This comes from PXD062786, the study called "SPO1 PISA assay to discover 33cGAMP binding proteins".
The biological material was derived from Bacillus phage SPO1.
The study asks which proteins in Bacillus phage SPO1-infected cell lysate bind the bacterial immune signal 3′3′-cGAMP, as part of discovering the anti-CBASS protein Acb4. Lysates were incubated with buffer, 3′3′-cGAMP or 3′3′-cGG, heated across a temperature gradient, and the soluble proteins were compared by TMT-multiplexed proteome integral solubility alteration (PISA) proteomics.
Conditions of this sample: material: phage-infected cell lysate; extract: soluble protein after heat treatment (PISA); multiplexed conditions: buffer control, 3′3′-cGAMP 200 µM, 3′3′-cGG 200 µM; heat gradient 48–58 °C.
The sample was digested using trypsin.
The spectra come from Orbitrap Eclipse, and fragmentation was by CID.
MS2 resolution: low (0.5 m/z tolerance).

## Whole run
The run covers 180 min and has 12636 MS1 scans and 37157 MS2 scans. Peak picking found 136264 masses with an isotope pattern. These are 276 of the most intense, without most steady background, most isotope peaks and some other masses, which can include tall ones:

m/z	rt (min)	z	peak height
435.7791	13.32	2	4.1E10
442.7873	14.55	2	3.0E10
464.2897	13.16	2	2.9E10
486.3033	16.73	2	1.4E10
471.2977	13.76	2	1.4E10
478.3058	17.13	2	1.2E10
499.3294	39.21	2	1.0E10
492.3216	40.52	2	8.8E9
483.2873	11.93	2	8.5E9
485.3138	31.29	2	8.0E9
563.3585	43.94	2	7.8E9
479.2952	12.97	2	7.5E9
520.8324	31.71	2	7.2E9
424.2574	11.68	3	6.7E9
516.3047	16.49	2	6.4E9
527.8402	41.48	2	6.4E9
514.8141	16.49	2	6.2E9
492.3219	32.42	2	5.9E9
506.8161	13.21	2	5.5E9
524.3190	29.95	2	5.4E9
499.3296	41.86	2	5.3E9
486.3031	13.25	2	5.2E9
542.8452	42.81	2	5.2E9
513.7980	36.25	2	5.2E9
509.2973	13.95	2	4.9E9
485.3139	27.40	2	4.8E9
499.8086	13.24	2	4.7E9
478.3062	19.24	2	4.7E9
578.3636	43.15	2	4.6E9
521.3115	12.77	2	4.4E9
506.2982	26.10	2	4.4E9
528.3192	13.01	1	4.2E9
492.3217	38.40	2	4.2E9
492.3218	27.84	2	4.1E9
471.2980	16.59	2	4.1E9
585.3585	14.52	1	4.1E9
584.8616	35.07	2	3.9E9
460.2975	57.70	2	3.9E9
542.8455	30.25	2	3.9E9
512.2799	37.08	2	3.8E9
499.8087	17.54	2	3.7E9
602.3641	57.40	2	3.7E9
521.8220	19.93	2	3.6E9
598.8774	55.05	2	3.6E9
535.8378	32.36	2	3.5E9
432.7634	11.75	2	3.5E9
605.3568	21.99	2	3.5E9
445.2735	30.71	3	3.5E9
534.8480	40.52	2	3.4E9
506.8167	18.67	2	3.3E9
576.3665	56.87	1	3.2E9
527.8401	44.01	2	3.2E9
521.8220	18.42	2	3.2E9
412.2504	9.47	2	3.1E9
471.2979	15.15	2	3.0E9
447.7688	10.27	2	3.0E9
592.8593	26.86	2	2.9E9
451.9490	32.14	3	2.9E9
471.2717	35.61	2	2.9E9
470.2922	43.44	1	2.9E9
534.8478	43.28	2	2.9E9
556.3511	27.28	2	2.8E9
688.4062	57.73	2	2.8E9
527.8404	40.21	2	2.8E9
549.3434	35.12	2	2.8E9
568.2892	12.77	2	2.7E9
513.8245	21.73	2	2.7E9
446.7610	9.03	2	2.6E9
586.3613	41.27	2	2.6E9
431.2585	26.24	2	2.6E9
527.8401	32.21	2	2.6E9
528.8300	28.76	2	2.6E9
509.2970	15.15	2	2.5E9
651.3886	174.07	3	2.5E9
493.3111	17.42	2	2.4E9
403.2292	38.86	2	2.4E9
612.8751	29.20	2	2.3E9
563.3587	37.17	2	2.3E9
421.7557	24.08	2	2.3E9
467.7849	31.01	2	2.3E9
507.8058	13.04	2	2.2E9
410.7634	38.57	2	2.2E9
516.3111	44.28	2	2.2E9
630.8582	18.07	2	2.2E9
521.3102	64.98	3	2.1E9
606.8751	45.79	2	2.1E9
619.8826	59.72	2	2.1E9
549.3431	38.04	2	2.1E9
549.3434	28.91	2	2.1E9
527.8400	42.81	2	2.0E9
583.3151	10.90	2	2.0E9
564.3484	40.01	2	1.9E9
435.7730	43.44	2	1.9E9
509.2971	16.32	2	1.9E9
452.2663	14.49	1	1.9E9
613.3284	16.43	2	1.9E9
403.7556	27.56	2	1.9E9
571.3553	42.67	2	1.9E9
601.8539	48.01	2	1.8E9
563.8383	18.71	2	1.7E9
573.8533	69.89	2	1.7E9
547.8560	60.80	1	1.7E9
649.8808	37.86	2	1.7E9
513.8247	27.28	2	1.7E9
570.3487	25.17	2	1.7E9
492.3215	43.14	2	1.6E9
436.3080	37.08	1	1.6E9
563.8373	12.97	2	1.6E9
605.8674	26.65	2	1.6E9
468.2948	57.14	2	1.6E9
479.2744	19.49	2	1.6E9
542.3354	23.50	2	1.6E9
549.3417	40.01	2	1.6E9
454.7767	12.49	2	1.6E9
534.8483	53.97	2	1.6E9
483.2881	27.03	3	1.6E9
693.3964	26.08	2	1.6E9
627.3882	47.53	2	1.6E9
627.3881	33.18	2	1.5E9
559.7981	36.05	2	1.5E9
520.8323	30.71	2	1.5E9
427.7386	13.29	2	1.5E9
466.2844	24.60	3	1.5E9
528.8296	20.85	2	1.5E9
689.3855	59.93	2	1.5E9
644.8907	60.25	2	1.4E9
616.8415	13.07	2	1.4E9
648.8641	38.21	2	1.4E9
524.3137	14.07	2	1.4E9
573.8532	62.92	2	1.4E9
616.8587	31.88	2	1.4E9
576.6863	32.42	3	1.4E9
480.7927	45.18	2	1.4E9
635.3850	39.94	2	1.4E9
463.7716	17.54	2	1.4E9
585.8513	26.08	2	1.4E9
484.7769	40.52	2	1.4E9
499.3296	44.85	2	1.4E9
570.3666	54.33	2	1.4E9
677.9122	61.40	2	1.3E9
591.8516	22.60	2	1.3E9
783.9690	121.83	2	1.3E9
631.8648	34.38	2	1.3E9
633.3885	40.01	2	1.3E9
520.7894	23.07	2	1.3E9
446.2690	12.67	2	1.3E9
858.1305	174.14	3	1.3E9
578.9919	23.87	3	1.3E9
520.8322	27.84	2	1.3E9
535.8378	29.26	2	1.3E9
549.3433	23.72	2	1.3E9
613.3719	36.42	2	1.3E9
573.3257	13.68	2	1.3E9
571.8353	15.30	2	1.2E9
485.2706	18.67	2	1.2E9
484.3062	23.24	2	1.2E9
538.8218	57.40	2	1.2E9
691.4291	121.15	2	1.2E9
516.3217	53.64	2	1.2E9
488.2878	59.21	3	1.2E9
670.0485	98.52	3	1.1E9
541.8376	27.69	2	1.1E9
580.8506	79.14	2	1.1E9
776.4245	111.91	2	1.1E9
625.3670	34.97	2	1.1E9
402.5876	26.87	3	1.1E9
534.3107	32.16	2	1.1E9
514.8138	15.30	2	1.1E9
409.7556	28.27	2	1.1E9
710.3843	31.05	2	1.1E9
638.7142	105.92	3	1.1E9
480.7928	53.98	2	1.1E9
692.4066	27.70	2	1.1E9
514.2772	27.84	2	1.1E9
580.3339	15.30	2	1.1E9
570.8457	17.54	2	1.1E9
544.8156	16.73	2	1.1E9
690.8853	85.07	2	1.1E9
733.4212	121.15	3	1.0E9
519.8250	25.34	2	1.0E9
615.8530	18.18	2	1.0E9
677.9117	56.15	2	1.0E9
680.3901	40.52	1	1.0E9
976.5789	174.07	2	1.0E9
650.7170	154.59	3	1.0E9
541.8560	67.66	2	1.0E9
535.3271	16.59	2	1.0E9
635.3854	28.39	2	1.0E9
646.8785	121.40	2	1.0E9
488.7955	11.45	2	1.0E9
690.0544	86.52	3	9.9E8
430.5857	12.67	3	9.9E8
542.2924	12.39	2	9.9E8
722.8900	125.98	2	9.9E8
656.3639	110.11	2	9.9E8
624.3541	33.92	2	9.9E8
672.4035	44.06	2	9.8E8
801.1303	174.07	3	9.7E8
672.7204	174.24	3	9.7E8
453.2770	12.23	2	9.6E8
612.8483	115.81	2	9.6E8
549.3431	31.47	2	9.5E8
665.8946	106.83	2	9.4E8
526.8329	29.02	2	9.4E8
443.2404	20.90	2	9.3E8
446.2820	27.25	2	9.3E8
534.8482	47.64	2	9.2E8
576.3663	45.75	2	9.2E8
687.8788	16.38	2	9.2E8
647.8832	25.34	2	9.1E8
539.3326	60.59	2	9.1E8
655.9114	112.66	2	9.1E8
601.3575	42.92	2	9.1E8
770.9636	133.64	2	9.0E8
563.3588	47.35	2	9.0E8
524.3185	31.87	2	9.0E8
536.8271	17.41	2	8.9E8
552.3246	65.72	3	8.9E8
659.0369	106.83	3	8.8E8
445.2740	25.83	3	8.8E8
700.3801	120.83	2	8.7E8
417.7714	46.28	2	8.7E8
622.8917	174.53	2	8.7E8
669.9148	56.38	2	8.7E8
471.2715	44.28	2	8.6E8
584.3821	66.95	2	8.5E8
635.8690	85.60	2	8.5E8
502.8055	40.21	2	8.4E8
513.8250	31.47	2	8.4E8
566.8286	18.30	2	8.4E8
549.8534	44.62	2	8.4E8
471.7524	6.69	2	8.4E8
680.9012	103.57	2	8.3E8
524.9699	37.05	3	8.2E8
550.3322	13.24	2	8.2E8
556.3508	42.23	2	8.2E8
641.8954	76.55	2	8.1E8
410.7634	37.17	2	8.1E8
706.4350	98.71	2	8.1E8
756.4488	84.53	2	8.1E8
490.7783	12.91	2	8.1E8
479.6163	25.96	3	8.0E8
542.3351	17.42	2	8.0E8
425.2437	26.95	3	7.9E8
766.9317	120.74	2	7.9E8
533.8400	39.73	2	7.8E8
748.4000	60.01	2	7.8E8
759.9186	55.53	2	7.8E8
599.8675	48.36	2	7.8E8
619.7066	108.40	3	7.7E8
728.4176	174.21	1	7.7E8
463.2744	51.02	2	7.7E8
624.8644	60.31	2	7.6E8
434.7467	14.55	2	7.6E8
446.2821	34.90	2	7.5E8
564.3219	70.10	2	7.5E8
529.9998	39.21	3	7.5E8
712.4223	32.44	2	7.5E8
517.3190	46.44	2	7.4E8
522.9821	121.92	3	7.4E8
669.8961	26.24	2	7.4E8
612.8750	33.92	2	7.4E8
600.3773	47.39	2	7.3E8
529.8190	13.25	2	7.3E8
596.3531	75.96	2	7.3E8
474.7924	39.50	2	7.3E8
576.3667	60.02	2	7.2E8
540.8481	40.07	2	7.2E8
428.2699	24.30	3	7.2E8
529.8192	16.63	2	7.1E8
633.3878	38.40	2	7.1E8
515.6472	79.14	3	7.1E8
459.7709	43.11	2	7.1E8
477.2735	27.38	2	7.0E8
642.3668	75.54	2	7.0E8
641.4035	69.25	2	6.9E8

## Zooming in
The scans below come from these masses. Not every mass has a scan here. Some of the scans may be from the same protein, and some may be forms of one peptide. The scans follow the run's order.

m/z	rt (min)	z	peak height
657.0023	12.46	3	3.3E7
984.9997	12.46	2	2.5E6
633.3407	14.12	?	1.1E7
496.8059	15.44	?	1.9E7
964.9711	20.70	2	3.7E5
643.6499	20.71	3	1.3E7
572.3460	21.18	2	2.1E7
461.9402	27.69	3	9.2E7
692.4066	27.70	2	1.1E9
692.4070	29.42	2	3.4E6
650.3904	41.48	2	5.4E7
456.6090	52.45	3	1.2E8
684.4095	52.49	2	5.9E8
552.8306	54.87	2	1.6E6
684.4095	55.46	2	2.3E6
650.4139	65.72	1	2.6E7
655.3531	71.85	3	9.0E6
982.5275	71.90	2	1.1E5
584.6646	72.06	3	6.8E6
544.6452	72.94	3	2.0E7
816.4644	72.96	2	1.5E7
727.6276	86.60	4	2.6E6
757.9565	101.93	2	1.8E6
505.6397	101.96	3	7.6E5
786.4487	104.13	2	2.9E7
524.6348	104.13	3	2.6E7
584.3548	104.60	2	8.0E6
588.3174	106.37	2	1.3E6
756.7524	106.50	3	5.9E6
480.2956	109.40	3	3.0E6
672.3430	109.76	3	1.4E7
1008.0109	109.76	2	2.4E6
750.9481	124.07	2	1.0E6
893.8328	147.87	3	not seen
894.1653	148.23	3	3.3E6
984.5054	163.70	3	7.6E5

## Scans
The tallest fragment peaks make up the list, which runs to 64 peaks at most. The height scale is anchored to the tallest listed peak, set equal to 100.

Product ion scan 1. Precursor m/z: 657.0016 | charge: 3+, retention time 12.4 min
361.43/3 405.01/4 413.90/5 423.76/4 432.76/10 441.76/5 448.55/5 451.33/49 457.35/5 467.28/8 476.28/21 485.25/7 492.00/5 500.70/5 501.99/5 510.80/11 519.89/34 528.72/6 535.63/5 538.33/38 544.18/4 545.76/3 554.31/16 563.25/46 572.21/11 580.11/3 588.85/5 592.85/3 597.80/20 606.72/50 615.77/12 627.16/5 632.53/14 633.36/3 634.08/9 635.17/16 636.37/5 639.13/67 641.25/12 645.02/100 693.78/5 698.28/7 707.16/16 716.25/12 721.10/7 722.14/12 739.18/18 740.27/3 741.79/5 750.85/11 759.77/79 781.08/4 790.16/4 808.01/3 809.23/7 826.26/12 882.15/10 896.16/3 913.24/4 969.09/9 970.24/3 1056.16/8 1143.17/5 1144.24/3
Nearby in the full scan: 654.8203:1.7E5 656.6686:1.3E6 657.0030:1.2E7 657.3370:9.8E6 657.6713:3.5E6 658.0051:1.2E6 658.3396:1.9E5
ID: (tmtpro)-STSNSTSSSSSNSK(tmtpro)
How sure: 0.99
Annotated peaks: 451.33 y1; 538.33 y2; 739.18 y4; 826.26 y5; 913.24 y6; 500.70 y7++; 544.18 y8++; 580.11 b3; 882.15 b6; 969.09 b7; 485.25 b7++; 1056.16 b8; 528.72 b8++; 572.21 b9++; 615.77 b10++; 716.25 b12++; 759.77 b13++; 634.08 y3-H2O; 635.17 y3-NH3; 722.14 y4-NH3; 809.23 y5-NH3; 476.28 b7-H2O++; 519.89 b8-H2O++; 563.25 b9-H2O++; 606.72 b10-H2O++; 707.16 b12-H2O++; 750.85 b13-H2O++; 740.27 y4 isotope; 970.24 b7 isotope

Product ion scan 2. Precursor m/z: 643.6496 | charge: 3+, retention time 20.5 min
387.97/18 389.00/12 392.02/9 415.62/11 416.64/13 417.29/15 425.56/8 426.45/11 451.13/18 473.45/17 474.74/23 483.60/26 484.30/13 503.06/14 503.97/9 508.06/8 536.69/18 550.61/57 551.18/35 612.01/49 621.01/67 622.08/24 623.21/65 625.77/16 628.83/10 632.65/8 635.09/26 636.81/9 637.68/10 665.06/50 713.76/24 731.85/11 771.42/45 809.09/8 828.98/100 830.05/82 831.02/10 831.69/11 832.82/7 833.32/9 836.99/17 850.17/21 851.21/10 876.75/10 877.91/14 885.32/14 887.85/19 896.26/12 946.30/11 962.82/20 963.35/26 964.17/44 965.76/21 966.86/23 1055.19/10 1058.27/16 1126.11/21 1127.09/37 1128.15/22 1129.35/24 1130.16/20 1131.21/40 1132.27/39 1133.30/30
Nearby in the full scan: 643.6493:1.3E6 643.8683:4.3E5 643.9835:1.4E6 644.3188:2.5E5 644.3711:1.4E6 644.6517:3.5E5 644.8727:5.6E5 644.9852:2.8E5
ID: (tmtpro)-NSDQTIHPNDDVNR
How sure: 0.99
Annotated peaks: 387.97 y3; 503.06 y4; 828.98 y7; 483.60 y8++; 621.01 b3; 850.17 b5; 963.35 b6; 550.61 b7++; 713.76 b10++; 771.42 b11++; 877.91 b13++; 946.30 b6-NH3; 637.68 parent-H2O+++; 622.08 b3 isotope; 851.21 b5 isotope

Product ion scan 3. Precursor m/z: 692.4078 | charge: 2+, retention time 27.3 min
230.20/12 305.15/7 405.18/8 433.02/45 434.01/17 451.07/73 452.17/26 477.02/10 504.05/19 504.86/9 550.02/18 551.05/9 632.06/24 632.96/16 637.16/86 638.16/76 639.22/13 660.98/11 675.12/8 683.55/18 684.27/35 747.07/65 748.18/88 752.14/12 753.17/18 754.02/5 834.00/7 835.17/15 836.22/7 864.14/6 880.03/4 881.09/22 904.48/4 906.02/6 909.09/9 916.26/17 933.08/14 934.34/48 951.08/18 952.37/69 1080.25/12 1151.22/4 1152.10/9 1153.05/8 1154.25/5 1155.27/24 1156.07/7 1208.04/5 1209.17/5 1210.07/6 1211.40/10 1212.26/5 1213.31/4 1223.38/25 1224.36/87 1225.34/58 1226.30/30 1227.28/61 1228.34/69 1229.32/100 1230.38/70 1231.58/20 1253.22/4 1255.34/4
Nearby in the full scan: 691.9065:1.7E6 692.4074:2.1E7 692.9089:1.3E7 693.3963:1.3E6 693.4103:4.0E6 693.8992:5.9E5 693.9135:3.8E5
ID: (tmtpro)-QAQDSVK(tmtpro)
How sure: 0.99
Annotated peaks: 451.07 y1; 550.02 y2; 637.16 y3; 752.14 y4; 433.02 b1; 504.05 b2; 632.06 b3; 747.07 b4; 916.26 b6-NH3; 405.18 a1; 452.17 y1 isotope

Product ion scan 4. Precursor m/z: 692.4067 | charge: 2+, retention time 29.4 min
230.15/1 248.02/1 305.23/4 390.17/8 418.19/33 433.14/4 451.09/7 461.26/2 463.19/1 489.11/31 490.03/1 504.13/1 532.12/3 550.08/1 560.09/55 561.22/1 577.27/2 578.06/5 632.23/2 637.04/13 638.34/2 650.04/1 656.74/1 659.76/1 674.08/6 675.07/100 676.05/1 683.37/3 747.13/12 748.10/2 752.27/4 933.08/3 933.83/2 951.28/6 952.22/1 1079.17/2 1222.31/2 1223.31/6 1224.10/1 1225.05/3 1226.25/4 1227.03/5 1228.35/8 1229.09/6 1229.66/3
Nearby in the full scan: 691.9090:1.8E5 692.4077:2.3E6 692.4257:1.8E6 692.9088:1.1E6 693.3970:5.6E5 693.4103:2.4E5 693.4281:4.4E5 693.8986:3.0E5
The same precursor as scan 3, but 2 min later. The peaks in common include scan 3's b4, y1, y3 and y4.
ID: (tmtpro)-QAQDSVK(tmtpro)
How sure: 0.90
Annotated peaks: 451.09 y1; 637.04 y3; 752.27 y4; 951.28 y6; 747.13 b4; 532.12 y2-H2O; 683.37 parent-H2O++; 748.10 b4 isotope; 952.22 y6 isotope

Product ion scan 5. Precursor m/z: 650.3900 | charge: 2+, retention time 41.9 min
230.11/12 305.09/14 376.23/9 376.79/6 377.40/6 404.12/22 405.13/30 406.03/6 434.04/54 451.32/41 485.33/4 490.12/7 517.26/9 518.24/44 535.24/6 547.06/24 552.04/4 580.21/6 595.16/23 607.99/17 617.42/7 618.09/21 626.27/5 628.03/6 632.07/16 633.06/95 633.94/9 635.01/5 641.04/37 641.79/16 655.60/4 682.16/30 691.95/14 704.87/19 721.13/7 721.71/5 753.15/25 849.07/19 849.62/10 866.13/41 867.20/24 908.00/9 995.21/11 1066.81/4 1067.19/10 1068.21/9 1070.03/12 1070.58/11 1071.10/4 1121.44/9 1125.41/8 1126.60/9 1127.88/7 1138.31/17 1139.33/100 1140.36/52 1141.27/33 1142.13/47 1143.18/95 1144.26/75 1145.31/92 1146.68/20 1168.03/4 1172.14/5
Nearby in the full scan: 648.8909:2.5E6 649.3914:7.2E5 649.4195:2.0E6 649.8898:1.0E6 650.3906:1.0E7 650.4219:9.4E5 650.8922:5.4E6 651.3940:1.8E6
ID: (tmtpro)-ELASGSK(tmtpro)
How sure: 0.50
Annotated peaks: 595.16 y3; 682.16 y4; 753.15 y5; 866.13 y6; 434.04 b1; 547.06 b2; 618.09 b3; 849.07 b6; 641.04 parent-H2O++; 867.20 y6 isotope

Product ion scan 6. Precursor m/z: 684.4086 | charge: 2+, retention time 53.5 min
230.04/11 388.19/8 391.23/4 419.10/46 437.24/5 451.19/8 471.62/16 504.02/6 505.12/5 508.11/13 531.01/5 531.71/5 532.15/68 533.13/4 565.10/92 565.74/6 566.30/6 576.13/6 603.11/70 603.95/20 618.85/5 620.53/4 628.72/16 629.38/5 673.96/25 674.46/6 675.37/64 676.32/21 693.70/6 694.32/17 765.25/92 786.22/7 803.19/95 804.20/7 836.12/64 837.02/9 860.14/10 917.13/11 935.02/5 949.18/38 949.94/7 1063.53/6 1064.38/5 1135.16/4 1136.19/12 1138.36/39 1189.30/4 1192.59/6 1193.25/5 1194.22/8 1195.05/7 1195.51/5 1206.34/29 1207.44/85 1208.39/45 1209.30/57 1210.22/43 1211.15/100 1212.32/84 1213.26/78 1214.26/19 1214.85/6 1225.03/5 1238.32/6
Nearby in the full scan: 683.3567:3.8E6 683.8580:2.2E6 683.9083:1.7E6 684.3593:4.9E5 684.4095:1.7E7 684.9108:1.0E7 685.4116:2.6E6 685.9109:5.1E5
ID: (tmtpro)-NLAAEGGK(tmtpro)
How sure: 0.99
Annotated peaks: 451.19 y1; 508.11 y2; 565.10 y3; 694.32 y4; 765.25 y5; 836.12 y6; 949.18 y7; 419.10 b1; 532.15 b2; 603.11 b3; 673.96 b4; 803.19 b5; 860.14 b6; 917.13 b7; 786.22 b5-NH3; 504.02 a2; 675.37 parent-H2O++; 533.13 b2 isotope; 603.95 b3 isotope; 804.20 b5 isotope; 837.02 y6 isotope

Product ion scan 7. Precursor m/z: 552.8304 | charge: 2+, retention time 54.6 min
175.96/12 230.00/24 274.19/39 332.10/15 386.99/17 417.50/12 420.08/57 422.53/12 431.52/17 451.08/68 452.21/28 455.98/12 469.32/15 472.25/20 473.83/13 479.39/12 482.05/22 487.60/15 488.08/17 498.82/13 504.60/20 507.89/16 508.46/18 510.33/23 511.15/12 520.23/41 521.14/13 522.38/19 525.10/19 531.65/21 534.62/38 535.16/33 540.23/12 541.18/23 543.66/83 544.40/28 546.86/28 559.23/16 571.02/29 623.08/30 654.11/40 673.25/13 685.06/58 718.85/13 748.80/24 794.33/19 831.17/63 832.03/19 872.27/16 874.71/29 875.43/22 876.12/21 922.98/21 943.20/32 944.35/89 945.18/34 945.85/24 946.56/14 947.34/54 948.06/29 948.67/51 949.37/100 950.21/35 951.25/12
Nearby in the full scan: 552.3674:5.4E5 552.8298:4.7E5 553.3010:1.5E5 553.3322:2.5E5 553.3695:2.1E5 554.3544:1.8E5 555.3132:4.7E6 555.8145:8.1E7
ID: no reliable match

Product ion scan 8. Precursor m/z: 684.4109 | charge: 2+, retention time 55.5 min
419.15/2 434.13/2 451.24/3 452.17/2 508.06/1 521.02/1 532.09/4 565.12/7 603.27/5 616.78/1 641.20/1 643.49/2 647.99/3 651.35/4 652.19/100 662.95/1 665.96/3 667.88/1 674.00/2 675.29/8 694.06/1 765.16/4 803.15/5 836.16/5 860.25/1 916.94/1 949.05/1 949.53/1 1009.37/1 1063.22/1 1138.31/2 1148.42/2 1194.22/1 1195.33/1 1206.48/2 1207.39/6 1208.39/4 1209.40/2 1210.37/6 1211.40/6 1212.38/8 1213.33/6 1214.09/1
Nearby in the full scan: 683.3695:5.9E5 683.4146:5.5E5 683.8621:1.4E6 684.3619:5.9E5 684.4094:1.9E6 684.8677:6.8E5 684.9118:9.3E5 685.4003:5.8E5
The same precursor as scan 6, but 2 min later. Shared peaks include scan 6's b1, b2, b3, b5, y1, y3, y5 and y6.
ID: (tmtpro)-NLAAEGGK(tmtpro)
How sure: 0.99
Annotated peaks: 451.24 y1; 565.12 y3; 765.16 y5; 836.16 y6; 419.15 b1; 532.09 b2; 603.27 b3; 803.15 b5; 675.29 parent-H2O++

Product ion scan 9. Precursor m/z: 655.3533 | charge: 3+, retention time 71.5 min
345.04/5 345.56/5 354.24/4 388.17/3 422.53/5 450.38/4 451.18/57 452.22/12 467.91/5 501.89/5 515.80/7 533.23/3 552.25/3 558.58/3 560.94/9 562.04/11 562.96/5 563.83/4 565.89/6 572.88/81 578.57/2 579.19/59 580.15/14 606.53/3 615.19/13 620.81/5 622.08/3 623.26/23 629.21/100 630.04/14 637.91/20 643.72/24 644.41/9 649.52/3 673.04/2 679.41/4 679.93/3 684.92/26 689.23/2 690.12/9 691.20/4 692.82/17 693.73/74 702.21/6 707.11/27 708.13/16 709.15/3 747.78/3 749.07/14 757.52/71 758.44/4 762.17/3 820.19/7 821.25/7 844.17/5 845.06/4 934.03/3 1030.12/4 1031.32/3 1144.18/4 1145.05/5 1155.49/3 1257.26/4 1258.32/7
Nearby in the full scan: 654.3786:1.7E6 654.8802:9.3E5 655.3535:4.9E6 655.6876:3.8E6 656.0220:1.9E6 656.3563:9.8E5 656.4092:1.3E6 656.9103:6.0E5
ID: (tmtpro)-HGETDWNLQQK(tmtpro)
How sure: 0.99
Annotated peaks: 451.18 y1; 579.19 y2; 707.11 y3; 820.19 y4; 560.94 y6++; 844.17 b5; 422.53 b5++; 572.88 b7++; 629.21 b8++; 693.73 b9++; 757.52 b10++; 562.04 y2-NH3; 689.23 y3-H2O; 690.12 y3-NH3; 452.22 y1 isotope; 562.96 y2-NH3 isotope; 580.15 y2 isotope; 691.20 y3-NH3 isotope; 708.13 y3 isotope

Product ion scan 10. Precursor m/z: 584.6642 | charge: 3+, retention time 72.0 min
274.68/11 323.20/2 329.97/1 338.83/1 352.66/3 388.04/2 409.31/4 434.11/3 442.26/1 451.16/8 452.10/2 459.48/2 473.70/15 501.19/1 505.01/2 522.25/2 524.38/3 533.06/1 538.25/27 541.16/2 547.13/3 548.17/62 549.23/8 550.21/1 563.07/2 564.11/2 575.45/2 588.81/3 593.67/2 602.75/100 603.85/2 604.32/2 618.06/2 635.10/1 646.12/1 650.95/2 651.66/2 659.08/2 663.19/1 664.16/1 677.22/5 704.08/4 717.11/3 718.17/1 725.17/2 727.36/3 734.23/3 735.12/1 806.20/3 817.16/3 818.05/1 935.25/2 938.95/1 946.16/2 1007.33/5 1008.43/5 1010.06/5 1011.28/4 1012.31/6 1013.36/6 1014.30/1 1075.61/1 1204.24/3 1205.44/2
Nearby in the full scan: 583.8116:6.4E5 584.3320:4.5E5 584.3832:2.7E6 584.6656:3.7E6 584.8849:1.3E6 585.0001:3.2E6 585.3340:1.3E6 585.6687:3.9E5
ID: (tmtpro)-HVYLEEEPK(tmtpro)
How sure: 0.99
Annotated peaks: 451.16 y1; 548.17 y2; 274.68 y2++; 677.22 y3; 806.20 y4; 704.08 b3; 352.66 b3++; 817.16 b4; 409.31 b4++; 473.70 b5++; 538.25 b6++; 1204.24 b7; 602.75 b7++; 434.11 y1-NH3; 452.10 y1 isotope; 549.23 y2 isotope; 818.05 b4 isotope

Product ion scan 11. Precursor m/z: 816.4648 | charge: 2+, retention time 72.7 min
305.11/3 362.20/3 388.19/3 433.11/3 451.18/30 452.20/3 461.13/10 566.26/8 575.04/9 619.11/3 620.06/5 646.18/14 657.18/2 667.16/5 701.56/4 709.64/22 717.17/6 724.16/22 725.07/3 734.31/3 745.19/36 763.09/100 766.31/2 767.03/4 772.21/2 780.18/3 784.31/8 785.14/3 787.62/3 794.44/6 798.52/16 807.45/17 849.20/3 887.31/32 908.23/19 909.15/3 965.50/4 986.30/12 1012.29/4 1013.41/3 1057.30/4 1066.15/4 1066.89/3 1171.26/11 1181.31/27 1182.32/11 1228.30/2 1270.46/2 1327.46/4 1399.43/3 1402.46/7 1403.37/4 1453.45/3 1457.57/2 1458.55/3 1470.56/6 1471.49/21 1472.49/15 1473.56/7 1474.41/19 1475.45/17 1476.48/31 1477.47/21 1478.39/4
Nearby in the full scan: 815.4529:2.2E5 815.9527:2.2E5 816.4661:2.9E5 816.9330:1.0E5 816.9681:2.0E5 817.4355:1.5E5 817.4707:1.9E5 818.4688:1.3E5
ID: (tmtpro)-GVNAVYGTDK(tmtpro)
How sure: 0.99
Annotated peaks: 451.18 y1; 566.26 y2; 667.16 y3; 724.16 y4; 887.31 y5; 986.30 y6; 1057.30 y7; 1171.26 y8; 1270.46 y9; 362.20 b1; 461.13 b2; 575.04 b3; 646.18 b4; 745.19 b5; 908.23 b6; 965.50 b7; 1181.31 b9; 807.45 parent-H2O++; 452.20 y1 isotope; 725.07 y4 isotope; 909.15 b6 isotope; 1182.32 b9 isotope

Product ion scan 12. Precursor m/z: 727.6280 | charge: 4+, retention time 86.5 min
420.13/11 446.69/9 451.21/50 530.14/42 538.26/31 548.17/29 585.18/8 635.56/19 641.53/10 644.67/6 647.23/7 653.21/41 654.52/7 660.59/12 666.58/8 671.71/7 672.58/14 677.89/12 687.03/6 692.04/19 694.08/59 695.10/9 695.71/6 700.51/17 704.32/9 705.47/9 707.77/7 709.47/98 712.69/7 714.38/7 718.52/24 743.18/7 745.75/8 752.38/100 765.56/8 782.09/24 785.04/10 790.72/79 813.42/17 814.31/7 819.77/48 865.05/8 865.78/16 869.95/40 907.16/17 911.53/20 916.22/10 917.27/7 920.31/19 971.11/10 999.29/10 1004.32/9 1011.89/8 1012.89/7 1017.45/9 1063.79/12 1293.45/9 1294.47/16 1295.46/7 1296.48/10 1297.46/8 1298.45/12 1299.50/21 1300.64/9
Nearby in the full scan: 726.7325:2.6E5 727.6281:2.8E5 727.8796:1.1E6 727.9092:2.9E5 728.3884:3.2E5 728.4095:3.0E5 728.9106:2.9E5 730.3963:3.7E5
ID: (tmtpro)-ITPGVEAHTHDYITTGQEDSK(tmtpro)
How sure: 0.99
Annotated peaks: 451.21 y1; 538.26 y2; 653.21 y3; 782.09 y4; 585.18 y8++; 1004.32 y15++; 712.69 y16+++; 745.75 y17+++; 813.42 b12++; 869.95 b13++; 920.31 b14++; 971.11 b15++; 999.29 b16++; 1063.79 b17++; 709.47 b17+++; 752.38 b18+++; 790.72 b19+++; 819.77 b20+++; 714.38 y10-H2O++; 911.53 b14-H2O++

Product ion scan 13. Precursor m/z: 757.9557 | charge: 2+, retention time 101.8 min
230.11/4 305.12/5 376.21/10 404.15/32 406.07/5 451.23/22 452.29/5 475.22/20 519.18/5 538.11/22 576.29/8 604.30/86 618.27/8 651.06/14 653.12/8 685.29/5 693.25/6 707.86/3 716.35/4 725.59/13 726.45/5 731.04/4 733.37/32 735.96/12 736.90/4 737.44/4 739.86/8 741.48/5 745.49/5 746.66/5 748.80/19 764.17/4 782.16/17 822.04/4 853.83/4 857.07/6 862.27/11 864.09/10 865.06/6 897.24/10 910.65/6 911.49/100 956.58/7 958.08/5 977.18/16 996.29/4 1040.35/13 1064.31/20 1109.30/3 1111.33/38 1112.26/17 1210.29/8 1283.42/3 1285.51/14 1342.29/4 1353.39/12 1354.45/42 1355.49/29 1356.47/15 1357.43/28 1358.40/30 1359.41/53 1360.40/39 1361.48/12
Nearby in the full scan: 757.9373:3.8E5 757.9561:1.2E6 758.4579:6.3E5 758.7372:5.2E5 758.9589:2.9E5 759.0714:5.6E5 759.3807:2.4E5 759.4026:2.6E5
ID: (tmtpro)-VAEPYLSK(tmtpro)
How sure: 0.98
Annotated peaks: 451.23 y1; 538.11 y2; 651.06 y3; 911.49 y5; 1040.35 y6; 1111.33 y7; 404.15 b1; 475.22 b2; 604.30 b3; 864.09 b5; 977.18 b6; 1064.31 b7; 376.21 a1; 576.29 a3; 748.80 parent-H2O++; 452.29 y1 isotope; 865.06 b5 isotope; 1112.26 y7 isotope

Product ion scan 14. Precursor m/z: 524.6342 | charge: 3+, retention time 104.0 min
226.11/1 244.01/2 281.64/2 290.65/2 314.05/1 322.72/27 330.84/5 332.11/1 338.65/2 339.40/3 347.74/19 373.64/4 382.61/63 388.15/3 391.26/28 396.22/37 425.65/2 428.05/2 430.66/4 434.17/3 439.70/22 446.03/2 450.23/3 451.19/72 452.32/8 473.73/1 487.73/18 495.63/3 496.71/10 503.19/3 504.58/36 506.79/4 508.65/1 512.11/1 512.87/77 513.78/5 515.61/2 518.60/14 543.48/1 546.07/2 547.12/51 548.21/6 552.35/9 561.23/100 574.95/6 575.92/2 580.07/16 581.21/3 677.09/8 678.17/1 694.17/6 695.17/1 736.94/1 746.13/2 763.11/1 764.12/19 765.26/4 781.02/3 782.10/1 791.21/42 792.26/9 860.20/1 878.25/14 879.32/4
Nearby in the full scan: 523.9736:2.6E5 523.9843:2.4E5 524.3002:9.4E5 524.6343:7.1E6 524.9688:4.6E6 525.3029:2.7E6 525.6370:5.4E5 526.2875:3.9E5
ID: (tmtpro)-EIPFSNEK(tmtpro)
How sure: 0.99
Annotated peaks: 451.19 y1; 580.07 y2; 694.17 y3; 347.74 y3++; 391.26 y4++; 512.87 y6++; 547.12 b2; 322.72 b3++; 791.21 b4; 396.22 b4++; 878.25 b5; 439.70 b5++; 496.71 b6++; 561.23 b7++; 430.66 b5-H2O++; 487.73 b6-H2O++; 552.35 b7-H2O++; 518.60 parent-H2O+++; 452.32 y1 isotope; 548.21 b2 isotope; 581.21 y2 isotope; 695.17 y3 isotope; 792.26 b4 isotope; 879.32 b5 isotope

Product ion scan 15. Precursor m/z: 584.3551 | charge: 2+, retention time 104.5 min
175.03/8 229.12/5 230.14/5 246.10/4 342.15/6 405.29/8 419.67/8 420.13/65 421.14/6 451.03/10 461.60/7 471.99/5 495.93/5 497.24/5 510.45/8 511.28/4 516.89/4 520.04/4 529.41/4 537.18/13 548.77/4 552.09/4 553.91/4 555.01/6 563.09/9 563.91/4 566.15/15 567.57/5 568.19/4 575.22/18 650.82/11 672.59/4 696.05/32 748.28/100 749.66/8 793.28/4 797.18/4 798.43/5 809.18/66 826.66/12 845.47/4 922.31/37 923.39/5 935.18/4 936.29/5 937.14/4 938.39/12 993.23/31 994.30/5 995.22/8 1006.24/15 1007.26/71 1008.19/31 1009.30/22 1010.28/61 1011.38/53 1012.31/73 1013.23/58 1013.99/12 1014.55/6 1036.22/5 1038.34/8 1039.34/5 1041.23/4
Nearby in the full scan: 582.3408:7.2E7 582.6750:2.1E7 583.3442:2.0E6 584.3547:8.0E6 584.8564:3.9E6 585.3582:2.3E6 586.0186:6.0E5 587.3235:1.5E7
ID: (tmtpro)-DYIIIAR
How sure: 0.95
Annotated peaks: 175.03 y1; 246.10 y2; 471.99 y4; 748.28 y6; 420.13 b1; 696.05 b3; 809.18 b4; 922.31 b5; 993.23 b6; 568.19 y5-NH3; 566.15 b2-NH3; 555.01 a2; 575.22 parent-H2O++; 421.14 b1 isotope; 923.39 b5 isotope; 994.30 b6 isotope

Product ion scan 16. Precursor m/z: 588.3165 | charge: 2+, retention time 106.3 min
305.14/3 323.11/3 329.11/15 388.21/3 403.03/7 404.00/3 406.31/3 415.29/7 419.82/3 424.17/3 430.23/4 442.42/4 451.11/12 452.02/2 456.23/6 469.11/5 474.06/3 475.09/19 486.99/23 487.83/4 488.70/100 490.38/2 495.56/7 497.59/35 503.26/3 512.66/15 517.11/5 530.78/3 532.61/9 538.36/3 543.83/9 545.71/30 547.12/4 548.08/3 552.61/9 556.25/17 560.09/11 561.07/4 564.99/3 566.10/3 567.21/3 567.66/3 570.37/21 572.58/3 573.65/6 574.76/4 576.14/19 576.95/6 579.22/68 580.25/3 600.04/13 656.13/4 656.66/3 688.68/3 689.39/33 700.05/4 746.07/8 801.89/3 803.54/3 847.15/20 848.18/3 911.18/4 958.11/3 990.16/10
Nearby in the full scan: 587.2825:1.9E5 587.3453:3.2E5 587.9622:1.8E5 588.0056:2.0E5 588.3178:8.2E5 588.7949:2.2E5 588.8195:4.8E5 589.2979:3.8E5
ID: (tmtpro)-TGLIGTM(ox)Y
How sure: 0.98
Annotated peaks: 329.11 y2; 486.99 y4; 600.04 y5; 576.14 b3; 689.39 b4; 746.07 b5; 847.15 b6; 579.22 parent-H2O++; 487.83 y4 isotope; 576.95 b3 isotope; 848.18 b6 isotope

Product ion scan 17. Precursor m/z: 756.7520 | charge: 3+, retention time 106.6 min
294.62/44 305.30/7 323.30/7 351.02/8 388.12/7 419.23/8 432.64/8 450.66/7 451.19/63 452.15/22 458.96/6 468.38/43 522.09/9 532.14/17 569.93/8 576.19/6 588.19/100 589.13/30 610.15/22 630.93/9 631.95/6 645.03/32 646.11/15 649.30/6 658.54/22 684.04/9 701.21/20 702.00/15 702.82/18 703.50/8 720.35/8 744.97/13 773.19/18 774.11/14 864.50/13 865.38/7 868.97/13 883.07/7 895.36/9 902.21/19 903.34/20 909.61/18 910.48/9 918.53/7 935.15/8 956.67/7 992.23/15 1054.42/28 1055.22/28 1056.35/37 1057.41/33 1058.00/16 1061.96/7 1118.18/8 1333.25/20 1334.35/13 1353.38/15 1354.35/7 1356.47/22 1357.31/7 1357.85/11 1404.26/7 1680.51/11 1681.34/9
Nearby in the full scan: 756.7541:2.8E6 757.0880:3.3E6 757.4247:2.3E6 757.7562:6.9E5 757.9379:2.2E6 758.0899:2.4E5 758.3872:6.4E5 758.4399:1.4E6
ID: (tmtpro)-NIIQESQTDAYIHK(tmtpro)
How sure: 0.99
Annotated peaks: 451.19 y1; 588.19 y2; 294.62 y2++; 701.21 y3; 351.02 y3++; 864.50 y4; 432.64 y4++; 935.15 y5; 468.38 y5++; 576.19 y7++; 868.97 y12++; 419.23 b1; 532.14 b2; 645.03 b3; 773.19 b4; 902.21 b5; 610.15 b8++; 1333.25 b9; 1404.26 b10; 702.82 b10++; 1680.51 b12; 909.61 b13++; 684.04 y9++ or y3-NH3; 452.15 y1 isotope; 589.13 y2 isotope; 646.11 b3 isotope; 865.38 y4 isotope; 1334.35 b9 isotope; 1681.34 b12 isotope

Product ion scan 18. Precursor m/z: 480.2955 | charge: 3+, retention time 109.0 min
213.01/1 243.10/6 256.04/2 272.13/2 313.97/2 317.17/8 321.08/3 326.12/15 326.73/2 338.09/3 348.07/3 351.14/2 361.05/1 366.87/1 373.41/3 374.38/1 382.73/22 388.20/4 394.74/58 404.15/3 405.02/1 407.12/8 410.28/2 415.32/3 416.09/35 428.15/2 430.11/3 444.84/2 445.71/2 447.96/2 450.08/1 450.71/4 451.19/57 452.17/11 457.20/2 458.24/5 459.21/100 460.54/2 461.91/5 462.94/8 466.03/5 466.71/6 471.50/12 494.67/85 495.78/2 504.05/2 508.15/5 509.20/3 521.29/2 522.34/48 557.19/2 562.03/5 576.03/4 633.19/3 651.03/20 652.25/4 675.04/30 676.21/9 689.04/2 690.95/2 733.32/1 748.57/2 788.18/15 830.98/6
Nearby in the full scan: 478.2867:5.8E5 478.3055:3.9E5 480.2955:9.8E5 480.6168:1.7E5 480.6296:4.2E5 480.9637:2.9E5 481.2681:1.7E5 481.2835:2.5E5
ID: (tmtpro)-IQEIAEK(tmtpro)
How sure: 0.55
Annotated peaks: 451.19 y1; 651.03 y3; 326.12 y3++; 382.73 y4++; 675.04 b3; 788.18 b4; 394.74 b4++; 430.11 b5++; 494.67 b6++; 562.03 y2-H2O; 633.19 y3-H2O; 452.17 y1 isotope; 676.21 b3 isotope

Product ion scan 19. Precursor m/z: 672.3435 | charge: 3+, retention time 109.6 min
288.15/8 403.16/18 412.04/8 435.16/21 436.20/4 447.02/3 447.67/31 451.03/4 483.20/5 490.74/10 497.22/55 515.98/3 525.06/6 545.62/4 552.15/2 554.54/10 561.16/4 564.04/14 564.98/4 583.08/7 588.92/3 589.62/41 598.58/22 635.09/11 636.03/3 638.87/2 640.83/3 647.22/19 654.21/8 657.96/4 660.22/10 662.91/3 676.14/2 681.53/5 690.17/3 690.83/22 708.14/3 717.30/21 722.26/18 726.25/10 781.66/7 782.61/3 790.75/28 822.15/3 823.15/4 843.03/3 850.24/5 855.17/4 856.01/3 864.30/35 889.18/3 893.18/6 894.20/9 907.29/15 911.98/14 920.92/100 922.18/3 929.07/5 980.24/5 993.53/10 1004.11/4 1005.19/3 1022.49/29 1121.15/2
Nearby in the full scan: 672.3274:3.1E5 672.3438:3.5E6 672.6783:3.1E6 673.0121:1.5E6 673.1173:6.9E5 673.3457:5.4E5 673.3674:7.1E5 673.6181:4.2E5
ID: (tmtpro)-NGLSM(ox)AVDGQSAEFIR
How sure: 0.99
Annotated peaks: 288.15 y2; 435.16 y3; 564.04 y4; 635.09 y5; 722.26 y6; 850.24 y7; 907.29 y8; 1022.49 y9; 676.14 b4; 894.20 b6; 447.67 b6++; 993.53 b7; 497.22 b7++; 554.54 b8++; 647.22 b10++; 690.83 b11++; 726.25 b12++; 790.75 b13++; 864.30 b14++; 920.92 b15++; 717.30 b12-H2O++; 911.98 b15-H2O++; 436.20 y3 isotope; 564.98 y4 isotope; 636.03 y5 isotope

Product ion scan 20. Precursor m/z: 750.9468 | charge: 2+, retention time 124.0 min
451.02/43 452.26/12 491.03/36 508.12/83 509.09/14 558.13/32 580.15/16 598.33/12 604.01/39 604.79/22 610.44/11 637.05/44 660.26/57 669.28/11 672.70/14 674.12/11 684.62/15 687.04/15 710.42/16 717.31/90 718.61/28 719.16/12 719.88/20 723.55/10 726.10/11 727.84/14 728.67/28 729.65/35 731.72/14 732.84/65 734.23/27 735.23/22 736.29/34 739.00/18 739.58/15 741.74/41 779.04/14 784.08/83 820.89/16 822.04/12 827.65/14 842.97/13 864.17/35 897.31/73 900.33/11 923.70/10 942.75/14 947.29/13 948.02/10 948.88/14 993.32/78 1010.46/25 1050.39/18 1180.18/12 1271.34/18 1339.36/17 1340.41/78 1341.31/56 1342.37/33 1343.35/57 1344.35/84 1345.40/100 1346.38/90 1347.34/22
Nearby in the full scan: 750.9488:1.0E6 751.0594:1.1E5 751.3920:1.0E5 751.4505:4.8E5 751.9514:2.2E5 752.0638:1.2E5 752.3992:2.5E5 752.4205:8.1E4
ID: (tmtpro)-GEILFEGK(tmtpro)
How sure: 0.99
Annotated peaks: 451.02 y1; 508.12 y2; 637.05 y3; 784.08 y4; 897.31 y5; 1010.46 y6; 491.03 b2; 604.01 b3; 717.31 b4; 864.17 b5; 993.32 b6; 1050.39 b7; 741.74 parent-H2O++; 509.09 y2 isotope

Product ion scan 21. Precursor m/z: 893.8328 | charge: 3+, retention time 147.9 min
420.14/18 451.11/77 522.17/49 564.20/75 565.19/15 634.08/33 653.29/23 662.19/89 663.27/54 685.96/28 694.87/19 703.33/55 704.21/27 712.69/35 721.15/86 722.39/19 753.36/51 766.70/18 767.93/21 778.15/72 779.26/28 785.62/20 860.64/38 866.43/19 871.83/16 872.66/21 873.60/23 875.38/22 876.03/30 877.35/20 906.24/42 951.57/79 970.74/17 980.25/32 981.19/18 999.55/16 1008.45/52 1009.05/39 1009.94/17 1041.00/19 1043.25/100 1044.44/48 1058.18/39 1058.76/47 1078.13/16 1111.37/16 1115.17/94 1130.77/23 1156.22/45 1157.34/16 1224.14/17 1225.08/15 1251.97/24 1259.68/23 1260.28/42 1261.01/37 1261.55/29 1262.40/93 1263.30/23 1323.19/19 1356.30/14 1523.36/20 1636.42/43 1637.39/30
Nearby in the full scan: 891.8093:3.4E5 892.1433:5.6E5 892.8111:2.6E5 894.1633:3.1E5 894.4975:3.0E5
ID: (tmtpro)-DTLSPYENVTVIHQDVLK(tmtpro)
How sure: 0.99
Annotated peaks: 451.11 y1; 564.20 y2; 778.15 y4; 906.24 y5; 1043.25 y6; 522.17 y6++; 1156.22 y7; 785.62 y11++; 980.25 y14++; 1130.77 y17++; 420.14 b1; 634.08 b3; 721.15 b4; 1224.14 b8; 1323.19 b9; 662.19 b9++; 712.69 b10++; 1523.36 b11; 1636.42 b12; 951.57 b14++; 1009.05 b15++; 1058.76 b16++; 1115.17 b17++; 970.74 y14-H2O++; 653.29 b9-H2O++; 753.36 b11-H2O++; 565.19 y2 isotope; 779.26 y4 isotope; 1044.44 y6 isotope; 1157.34 y7 isotope; 1225.08 b8 isotope; 1637.39 b12 isotope

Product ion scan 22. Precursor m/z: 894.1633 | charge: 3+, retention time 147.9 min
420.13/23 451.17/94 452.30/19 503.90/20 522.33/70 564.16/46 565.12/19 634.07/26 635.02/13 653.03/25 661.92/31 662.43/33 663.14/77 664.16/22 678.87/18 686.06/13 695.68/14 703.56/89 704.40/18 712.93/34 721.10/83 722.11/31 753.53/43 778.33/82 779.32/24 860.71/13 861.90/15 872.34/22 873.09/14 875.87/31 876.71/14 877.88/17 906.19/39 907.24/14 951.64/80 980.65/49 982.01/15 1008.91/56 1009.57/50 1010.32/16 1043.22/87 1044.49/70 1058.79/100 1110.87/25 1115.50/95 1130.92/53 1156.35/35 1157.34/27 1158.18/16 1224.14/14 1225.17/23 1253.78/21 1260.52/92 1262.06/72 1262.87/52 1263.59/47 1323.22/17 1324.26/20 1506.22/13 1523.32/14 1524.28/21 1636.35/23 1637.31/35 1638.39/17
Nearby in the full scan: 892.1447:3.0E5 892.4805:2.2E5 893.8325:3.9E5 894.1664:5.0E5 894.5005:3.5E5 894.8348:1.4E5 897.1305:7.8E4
ID: (tmtpro)-DTLSPYENVTVIHQDVLK(tmtpro) as its M+1 isotope
How sure: 0.80
Competing matches: (tmtpro)-DTLSPYEN(deam)VTVIHQDVLK(tmtpro) (confidence 0.15)
Deamidation and a 13C precursor both add about 1 Da.
Annotated peaks (best match): 451.17 y1; 564.16 y2; 663.14 y3; 778.33 y4; 906.19 y5; 1043.22 y6; 522.33 y6++; 1156.35 y7; 678.87 y9++; 1130.92 y17++; 420.13 b1; 634.07 b3; 721.10 b4; 1224.14 b8; 1323.22 b9; 662.43 b9++; 712.93 b10++; 1523.32 b11; 951.64 b14++; 1008.91 b15++; 1058.79 b16++; 1115.50 b17++; 653.03 b9-H2O++; 703.56 b10-H2O++; 452.30 y1 isotope; 565.12 y2 isotope; 635.02 b3 isotope; 664.16 y3 isotope; 722.11 b4 isotope; 779.32 y4 isotope; 907.24 y5 isotope; 1157.34 y7 isotope

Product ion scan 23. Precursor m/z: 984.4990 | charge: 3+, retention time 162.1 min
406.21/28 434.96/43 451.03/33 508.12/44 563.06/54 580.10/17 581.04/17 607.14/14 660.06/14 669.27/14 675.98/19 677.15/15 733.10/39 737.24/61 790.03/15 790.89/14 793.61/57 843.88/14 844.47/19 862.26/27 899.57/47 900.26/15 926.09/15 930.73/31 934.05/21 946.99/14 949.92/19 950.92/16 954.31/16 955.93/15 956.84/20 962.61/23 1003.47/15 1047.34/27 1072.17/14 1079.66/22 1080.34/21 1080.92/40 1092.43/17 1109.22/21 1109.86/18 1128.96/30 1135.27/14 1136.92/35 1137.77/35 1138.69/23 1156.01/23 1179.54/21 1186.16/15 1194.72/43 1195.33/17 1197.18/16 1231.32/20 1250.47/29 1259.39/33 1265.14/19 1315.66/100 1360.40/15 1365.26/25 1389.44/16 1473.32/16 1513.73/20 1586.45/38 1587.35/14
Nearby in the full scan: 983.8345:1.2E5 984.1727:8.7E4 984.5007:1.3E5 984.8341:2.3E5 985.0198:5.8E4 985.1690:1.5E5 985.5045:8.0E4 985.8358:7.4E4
ID: (tmtpro)-TPINEDGTVEIITEGSEEGLQIM(ox)R
How sure: 0.99
Annotated peaks: 434.96 y3; 563.06 y4; 675.98 y5; 733.10 y6; 862.26 y7; 1135.27 y10; 1365.26 y12; 1047.34 y19++; 406.21 b1; 1231.32 b9; 1360.40 b10; 737.24 b11++; 1586.45 b12; 793.61 b12++; 844.47 b13++; 1109.86 b18++; 1194.72 b20++; 1259.39 b21++; 1315.66 b22++; 1389.44 b23++; 1587.35 b12 isotope

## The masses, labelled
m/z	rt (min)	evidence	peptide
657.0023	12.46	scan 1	(tmtpro)-STSNSTSSSSSNSK(tmtpro)
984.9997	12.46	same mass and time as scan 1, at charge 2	(tmtpro)-STSNSTSSSSSNSK(tmtpro)
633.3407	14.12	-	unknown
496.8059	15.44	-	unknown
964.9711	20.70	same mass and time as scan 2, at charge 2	(tmtpro)-NSDQTIHPNDDVNR
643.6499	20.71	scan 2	(tmtpro)-NSDQTIHPNDDVNR
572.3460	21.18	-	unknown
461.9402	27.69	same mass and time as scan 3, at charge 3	(tmtpro)-QAQDSVK(tmtpro)
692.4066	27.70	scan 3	(tmtpro)-QAQDSVK(tmtpro)
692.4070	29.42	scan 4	(tmtpro)-QAQDSVK(tmtpro)
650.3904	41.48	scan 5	(tmtpro)-ELASGSK(tmtpro) (uncertain)
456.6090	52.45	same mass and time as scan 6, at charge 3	(tmtpro)-NLAAEGGK(tmtpro)
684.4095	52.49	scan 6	(tmtpro)-NLAAEGGK(tmtpro)
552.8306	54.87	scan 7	unknown
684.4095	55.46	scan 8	(tmtpro)-NLAAEGGK(tmtpro)
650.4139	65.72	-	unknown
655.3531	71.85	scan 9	(tmtpro)-HGETDWNLQQK(tmtpro)
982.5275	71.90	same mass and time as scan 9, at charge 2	(tmtpro)-HGETDWNLQQK(tmtpro)
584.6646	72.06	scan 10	(tmtpro)-HVYLEEEPK(tmtpro)
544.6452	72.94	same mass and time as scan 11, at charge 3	(tmtpro)-GVNAVYGTDK(tmtpro)
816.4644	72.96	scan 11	(tmtpro)-GVNAVYGTDK(tmtpro)
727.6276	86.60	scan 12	(tmtpro)-ITPGVEAHTHDYITTGQEDSK(tmtpro)
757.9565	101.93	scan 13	(tmtpro)-VAEPYLSK(tmtpro)
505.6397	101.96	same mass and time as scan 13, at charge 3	(tmtpro)-VAEPYLSK(tmtpro)
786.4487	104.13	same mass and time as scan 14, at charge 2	(tmtpro)-EIPFSNEK(tmtpro)
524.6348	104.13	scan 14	(tmtpro)-EIPFSNEK(tmtpro)
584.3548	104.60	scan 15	(tmtpro)-DYIIIAR
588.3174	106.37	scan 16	(tmtpro)-TGLIGTM(ox)Y
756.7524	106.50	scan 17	(tmtpro)-NIIQESQTDAYIHK(tmtpro)
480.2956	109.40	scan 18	(tmtpro)-IQEIAEK(tmtpro) (uncertain)
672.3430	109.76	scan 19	(tmtpro)-NGLSM(ox)AVDGQSAEFIR
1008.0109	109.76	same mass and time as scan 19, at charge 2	(tmtpro)-NGLSM(ox)AVDGQSAEFIR
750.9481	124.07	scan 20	(tmtpro)-GEILFEGK(tmtpro)
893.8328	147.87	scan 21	(tmtpro)-DTLSPYENVTVIHQDVLK(tmtpro)
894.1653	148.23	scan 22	(tmtpro)-DTLSPYENVTVIHQDVLK(tmtpro) as its M+1 isotope (uncertain)
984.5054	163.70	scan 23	(tmtpro)-TPINEDGTVEIITEGSEEGLQIM(ox)R